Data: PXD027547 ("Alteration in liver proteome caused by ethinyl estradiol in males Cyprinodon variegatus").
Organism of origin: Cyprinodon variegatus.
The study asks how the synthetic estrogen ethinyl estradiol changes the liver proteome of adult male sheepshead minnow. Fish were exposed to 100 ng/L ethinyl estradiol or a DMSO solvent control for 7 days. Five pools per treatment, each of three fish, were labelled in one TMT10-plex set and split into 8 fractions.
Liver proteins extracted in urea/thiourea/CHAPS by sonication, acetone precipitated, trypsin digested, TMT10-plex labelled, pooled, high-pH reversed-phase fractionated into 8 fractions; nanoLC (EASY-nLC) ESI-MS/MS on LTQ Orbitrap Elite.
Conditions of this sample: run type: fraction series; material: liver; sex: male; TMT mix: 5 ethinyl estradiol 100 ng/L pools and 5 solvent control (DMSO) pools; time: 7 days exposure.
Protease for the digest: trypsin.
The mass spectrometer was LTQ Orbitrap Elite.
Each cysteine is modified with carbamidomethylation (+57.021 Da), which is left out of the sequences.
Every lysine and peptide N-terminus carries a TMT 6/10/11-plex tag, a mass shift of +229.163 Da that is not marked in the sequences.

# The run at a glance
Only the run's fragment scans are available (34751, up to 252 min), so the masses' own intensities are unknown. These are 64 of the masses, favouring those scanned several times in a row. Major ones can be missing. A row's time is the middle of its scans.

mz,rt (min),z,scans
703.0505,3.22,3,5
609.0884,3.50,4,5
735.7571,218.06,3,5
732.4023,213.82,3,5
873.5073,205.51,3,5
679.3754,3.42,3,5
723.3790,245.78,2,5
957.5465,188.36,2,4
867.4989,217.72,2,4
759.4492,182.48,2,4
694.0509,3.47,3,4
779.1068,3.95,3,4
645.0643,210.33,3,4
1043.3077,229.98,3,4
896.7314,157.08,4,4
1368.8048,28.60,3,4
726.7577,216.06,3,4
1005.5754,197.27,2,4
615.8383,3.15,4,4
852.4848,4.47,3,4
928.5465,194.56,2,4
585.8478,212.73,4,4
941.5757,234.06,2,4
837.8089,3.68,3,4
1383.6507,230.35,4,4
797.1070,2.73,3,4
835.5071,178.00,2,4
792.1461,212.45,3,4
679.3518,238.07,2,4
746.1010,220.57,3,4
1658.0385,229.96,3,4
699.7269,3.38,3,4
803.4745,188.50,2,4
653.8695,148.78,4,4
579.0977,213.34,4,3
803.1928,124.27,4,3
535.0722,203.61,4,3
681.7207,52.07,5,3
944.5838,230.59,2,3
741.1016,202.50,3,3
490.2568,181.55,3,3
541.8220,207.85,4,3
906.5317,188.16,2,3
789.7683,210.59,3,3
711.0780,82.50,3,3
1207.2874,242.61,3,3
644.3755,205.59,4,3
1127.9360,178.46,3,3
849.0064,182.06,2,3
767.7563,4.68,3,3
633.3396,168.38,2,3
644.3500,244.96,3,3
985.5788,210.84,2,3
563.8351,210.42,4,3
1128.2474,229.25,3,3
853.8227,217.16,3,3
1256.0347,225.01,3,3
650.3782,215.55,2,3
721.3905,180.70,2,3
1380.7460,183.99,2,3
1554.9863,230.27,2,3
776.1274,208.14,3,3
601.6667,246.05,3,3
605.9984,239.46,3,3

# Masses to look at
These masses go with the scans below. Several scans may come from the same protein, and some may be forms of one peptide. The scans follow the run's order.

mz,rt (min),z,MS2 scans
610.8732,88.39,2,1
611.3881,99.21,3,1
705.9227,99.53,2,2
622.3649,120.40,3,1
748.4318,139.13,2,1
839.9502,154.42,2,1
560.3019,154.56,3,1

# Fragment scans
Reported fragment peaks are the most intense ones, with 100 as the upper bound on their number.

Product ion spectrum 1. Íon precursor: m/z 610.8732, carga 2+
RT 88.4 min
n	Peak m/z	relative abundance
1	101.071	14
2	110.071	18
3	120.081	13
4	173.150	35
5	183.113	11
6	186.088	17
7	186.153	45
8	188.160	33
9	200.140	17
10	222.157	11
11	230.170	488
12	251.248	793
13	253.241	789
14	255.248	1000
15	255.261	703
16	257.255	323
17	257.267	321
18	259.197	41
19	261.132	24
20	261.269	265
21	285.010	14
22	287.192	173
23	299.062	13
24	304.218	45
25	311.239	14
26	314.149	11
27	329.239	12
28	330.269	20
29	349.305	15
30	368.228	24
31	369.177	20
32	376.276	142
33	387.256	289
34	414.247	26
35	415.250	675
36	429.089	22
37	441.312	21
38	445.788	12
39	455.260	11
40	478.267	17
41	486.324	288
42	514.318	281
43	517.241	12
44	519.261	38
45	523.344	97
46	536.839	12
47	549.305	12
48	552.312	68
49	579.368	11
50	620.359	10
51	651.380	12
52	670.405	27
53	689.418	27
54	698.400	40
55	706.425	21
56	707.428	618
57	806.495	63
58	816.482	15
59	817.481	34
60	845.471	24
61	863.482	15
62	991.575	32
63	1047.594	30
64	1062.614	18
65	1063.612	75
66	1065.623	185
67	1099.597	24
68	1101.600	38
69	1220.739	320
Fragment matches: 101.07 Imm-Q, 120.08 Imm-F, 230.17 intact tag, 259.20 a1+, 287.19 b1+, 376.28 y1+, 387.26 a2+, 415.25 b2+, 486.32 a3+, 514.32 b3+, 523.34 y2+, 670.41 a5+, 689.42 y4-H2O+, 698.40 b5+, 707.43 y4+, 806.50 y5+, 817.48 a6+, 845.47 b6+, 1220.74 prec+
Peptide call: GQVPSFK (prob. 70%)

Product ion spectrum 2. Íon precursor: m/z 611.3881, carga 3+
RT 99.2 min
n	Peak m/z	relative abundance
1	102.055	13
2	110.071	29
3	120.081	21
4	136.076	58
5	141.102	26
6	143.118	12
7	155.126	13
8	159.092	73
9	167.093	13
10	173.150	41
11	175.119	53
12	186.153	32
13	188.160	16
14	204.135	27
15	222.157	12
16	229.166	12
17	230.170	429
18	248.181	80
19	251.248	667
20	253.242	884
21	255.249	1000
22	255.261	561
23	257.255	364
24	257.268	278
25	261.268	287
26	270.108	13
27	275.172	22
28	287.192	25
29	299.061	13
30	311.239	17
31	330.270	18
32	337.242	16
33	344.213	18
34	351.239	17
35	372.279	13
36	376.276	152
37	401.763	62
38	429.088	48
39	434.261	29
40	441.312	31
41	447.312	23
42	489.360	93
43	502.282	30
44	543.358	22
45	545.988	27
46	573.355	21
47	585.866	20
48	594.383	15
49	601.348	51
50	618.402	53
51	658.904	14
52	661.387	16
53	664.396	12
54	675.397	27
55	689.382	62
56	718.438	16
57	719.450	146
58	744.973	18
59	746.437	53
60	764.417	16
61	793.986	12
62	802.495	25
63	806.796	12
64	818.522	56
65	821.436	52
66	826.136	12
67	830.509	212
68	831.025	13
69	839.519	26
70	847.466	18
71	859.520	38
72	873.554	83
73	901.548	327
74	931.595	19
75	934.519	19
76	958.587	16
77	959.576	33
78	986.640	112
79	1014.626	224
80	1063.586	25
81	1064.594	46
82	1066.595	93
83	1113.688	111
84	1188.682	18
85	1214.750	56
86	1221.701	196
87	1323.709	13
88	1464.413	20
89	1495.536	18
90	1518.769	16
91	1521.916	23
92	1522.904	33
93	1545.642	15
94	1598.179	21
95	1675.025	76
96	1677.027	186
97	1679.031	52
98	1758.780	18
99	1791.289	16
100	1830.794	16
Fragment matches: 102.06 Imm-E, 230.17 intact tag, 344.21 b1+, 351.24 b2++, 376.28 y1+, 489.36 y2+, 618.40 y3+, 719.45 y4+, 744.97 y9++, 818.52 y5+, 830.51 b3+, 873.55 a4+, 901.55 b4+, 931.60 y6+, 986.64 a5+, 1014.63 b5+, 1214.75 b7+
Peptide call: NKEALVTELK (prob. 99%)

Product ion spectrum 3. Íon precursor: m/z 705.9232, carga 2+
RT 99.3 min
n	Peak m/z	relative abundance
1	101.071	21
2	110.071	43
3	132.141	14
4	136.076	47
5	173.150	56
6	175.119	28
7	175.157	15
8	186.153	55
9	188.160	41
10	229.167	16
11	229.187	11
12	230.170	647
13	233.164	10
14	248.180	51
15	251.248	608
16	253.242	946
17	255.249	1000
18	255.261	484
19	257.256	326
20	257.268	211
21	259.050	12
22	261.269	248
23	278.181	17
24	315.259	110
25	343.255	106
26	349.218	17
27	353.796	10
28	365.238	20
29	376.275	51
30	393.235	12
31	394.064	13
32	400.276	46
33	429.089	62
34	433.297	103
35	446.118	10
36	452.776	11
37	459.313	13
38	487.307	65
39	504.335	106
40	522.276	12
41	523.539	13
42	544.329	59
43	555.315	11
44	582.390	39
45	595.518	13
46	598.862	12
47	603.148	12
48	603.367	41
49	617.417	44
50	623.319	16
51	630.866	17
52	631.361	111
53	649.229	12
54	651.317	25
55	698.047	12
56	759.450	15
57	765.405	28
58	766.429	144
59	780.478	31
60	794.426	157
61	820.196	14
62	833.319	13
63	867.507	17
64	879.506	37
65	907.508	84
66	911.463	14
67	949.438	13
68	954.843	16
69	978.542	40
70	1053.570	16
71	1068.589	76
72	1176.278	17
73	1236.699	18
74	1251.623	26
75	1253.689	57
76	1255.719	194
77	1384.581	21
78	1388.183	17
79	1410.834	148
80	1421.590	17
Fragment matches: 136.08 Imm-Y, 230.17 intact tag, 315.26 a1+, 343.26 b1+, 376.28 y1+, 400.28 b2+, 433.30 y2+, 459.31 a3+, 487.31 b3+, 504.34 y3+, 544.33 b4+, 603.37 a5+, 617.42 y4+, 631.36 b5+, 766.43 a6+, 780.48 y5+, 794.43 b6+, 867.51 y6+, 907.51 b7+, 978.54 b8+, 1068.59 y9+, 1410.83 prec+
Peptide call: LGSGSYLAGK (prob. 99%)

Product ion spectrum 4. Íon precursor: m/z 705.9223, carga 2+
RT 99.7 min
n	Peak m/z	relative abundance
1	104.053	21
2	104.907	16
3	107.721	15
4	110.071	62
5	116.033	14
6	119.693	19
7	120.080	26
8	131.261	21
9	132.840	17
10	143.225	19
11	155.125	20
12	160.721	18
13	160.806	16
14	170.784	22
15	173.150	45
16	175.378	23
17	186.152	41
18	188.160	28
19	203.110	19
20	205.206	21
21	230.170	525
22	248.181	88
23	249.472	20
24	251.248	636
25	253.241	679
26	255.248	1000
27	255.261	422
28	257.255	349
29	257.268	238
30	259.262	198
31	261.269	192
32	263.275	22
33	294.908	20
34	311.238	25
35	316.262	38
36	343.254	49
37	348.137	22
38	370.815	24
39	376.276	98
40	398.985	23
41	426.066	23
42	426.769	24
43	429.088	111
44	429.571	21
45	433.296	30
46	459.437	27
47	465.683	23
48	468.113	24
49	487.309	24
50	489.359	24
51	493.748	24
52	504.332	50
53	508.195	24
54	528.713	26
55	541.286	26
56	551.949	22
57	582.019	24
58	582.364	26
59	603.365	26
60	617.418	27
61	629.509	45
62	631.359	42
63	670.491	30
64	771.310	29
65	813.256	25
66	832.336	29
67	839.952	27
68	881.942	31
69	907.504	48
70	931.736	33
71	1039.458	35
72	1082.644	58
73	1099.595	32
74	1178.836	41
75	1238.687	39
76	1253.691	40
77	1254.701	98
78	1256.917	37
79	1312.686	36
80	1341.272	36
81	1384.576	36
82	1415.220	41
The same precursor as scan 3 and at about the same time. Shared peaks include that scan's b1+, b3+, b5+, b7+, y1+, y2+, y3+ and y4+.
Fragment matches: 230.17 intact tag, 343.25 b1+, 376.28 y1+, 433.30 y2+, 487.31 b3+, 504.33 y3+, 603.37 a5+, 617.42 y4+, 631.36 b5+, 907.50 b7+
Peptide call: LGSGSYLAGK (prob. 90%)

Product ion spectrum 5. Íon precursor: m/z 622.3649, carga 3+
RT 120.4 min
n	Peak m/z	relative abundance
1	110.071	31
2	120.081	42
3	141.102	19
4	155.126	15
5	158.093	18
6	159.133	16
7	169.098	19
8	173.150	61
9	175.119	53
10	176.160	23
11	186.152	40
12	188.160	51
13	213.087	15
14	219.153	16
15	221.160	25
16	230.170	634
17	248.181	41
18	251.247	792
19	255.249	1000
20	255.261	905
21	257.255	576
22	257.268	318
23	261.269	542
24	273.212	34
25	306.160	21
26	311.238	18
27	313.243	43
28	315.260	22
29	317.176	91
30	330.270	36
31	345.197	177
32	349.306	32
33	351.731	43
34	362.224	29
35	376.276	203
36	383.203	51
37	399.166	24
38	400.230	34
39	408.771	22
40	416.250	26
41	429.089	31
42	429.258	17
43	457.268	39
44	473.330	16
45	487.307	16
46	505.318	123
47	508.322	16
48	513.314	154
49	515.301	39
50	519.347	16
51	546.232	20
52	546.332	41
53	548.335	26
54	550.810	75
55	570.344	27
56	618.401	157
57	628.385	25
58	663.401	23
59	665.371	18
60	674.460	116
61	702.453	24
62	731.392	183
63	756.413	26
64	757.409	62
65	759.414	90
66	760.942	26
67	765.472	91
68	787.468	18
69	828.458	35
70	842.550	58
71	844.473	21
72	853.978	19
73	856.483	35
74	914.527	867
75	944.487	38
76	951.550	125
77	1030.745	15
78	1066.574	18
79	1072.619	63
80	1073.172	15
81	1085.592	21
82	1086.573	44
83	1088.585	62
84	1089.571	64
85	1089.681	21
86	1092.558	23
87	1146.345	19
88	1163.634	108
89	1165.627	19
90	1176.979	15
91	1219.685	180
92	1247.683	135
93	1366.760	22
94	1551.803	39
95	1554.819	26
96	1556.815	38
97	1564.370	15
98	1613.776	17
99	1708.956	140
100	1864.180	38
Fragment matches: 120.08 Imm-F, 230.17 intact tag, 345.20 b1+, 351.73 b2++, 376.28 y1+, 399.17 internal PDW, 487.31 y2-H2O+, 505.32 y2+, 546.23 internal PDWF, 550.81 b5++, 570.34 internal KPD, 618.40 y3+, 674.46 a2+, 702.45 b2+, 760.94 y8++, 765.47 y4+, 914.53 b4+, 951.55 y5+, 1066.57 y6+, 1163.63 y7+, 1219.69 a6+, 1247.68 b6+
Peptide call: DKPDWFLEK (prob. 99%)
Another precursor seems to contribute: WLSDIPAGR [z=2] - 175.12 y1+, 400.23 y4+, 513.31 y5+, 731.39 b4+, 828.46 y8+, 844.47 b5+

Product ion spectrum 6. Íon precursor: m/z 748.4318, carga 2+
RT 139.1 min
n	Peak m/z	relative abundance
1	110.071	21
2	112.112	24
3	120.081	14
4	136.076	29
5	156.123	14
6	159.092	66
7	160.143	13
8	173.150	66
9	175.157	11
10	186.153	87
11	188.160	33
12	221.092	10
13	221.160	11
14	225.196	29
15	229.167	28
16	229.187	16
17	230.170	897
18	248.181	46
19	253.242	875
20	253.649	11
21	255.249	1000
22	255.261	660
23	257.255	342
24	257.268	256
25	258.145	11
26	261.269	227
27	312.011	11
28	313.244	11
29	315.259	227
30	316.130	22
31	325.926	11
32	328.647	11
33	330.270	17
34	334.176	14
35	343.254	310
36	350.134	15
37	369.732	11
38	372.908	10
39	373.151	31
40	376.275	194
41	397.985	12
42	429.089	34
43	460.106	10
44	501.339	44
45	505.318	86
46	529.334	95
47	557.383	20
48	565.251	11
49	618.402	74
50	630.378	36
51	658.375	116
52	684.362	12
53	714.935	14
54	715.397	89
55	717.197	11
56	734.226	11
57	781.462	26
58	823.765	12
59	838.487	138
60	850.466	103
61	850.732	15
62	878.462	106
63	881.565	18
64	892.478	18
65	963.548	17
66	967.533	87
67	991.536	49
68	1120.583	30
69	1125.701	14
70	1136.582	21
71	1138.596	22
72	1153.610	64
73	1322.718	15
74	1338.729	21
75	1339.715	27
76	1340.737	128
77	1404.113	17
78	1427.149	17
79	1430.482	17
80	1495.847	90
Fragment matches: 136.08 Imm-Y, 159.09 Imm-W, 230.17 intact tag, 315.26 a1+, 334.18 internal GYL, 343.25 b1+, 350.13 internal EGY, 373.15 internal WEG, 376.28 y1+, 501.34 a2+, 505.32 y2+, 529.33 b2+, 618.40 y3+, 630.38 a3+, 658.38 b3+, 715.40 b4+, 781.46 y4+, 838.49 y5+, 850.47 a5+, 878.46 b5+, 963.55 a6+, 967.53 y6+, 991.54 b6+, 1120.58 b7+, 1136.58 y7-NH3+, 1153.61 y7+, 1495.85 prec+
Peptide call: LWEGYLEK (prob. 99%)

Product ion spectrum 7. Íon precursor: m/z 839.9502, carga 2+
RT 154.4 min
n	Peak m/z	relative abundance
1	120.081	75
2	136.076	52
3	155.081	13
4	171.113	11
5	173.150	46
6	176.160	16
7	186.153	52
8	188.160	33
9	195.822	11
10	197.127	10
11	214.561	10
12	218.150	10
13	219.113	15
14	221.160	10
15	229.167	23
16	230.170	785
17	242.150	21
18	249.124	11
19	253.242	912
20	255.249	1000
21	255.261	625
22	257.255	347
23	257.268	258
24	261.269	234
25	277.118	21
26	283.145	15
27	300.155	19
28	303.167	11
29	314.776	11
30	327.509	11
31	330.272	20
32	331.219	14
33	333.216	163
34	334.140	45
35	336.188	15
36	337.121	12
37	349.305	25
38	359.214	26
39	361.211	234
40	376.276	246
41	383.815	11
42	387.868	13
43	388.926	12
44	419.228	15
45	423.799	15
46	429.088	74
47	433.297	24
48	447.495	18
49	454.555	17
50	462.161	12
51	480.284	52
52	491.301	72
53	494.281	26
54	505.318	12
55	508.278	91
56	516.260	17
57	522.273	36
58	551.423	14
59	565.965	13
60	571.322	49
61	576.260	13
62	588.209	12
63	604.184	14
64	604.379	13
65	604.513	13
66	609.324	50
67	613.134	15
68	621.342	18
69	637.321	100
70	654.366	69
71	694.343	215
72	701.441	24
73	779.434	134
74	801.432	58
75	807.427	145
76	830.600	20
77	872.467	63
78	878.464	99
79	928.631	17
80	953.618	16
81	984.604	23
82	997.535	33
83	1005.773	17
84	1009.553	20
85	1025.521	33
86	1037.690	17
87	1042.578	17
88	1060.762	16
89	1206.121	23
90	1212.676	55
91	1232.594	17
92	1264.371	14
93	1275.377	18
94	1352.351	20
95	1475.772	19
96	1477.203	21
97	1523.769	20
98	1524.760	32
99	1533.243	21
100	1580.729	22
Fragment matches: 120.08 Imm-F, 136.08 Imm-Y, 230.17 intact tag, 242.15 internal GLA, 300.16 internal EGL, 333.22 a1+, 334.14 internal FEG, 361.21 b1+, 376.28 y1+, 480.28 a2+, 491.30 y2+, 508.28 b2+, 609.32 a3+, 637.32 b3+, 654.37 y3+, 694.34 b4+, 779.43 a5+, 801.43 y4+, 807.43 b5+, 872.47 y5+, 878.46 b6+, 1042.58 y7+
Peptide call: MFEGLAFYDK (prob. 99%)

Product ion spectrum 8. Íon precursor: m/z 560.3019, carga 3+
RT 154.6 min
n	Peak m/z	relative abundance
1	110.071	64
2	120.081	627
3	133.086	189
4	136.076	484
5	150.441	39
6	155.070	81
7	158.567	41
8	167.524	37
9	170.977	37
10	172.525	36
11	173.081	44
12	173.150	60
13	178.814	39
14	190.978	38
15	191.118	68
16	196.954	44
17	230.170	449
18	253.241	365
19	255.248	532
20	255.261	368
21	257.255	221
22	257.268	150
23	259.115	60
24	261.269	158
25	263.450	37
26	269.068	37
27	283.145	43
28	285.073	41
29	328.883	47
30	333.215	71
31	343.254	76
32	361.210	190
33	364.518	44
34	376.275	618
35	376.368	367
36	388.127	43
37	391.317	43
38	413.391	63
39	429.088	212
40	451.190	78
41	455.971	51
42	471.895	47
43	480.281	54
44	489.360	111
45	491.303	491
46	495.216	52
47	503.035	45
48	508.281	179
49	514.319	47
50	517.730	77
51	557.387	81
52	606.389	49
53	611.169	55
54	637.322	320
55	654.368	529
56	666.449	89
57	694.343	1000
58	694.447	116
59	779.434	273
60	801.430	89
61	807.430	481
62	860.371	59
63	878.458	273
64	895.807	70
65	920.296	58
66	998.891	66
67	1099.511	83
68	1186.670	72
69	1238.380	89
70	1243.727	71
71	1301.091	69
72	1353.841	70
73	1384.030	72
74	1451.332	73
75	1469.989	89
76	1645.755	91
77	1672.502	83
Same neutral mass as scan 7, at another charge and at about the same time. Shared peaks include that scan's b3+, b4+, b5+, b6+, y1+, y2+, y3+ and y4+.
Fragment matches: 120.08 Imm-F, 136.08 Imm-Y, 230.17 intact tag, 333.22 a1+, 361.21 b1+, 376.28 y1+, 480.28 a2+, 491.30 y2+, 508.28 b2+, 637.32 b3+, 654.37 y3+, 694.34 b4+, 779.43 a5+, 801.43 y4+, 807.43 b5+, 878.46 b6+
Peptide call: MFEGLAFYDK (prob. 99%)

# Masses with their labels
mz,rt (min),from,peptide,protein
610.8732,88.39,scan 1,GQVPSFK (uncertain),"Glutathione S-transferase rho (A0A3Q2E7M0), if the peptide is right"
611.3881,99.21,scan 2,NKEALVTELK,Glutathione S-transferase rho (A0A3Q2E7M0)
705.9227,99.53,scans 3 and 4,LGSGSYLAGK,Glutathione S-transferase rho (A0A3Q2E7M0)
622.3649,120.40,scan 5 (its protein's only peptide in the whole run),DKPDWFLEK,Glutathione S-transferase omega (A0A3Q2DA87) (rests on one peptide)
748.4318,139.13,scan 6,LWEGYLEK,Glutathione S-transferase rho (A0A3Q2E7M0)
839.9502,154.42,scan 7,MFEGLAFYDK,Glutathione S-transferase rho (A0A3Q2E7M0)
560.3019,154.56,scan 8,MFEGLAFYDK,Glutathione S-transferase rho (A0A3Q2E7M0)

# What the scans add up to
- Scans 2, 3, 4, 6, 7 and 8: 4 peptides of Glutathione S-transferase rho (A0A3Q2E7M0). These scans cover residues 103-112 and 136-163 of its 226 residues. Scan 1 may belong here too.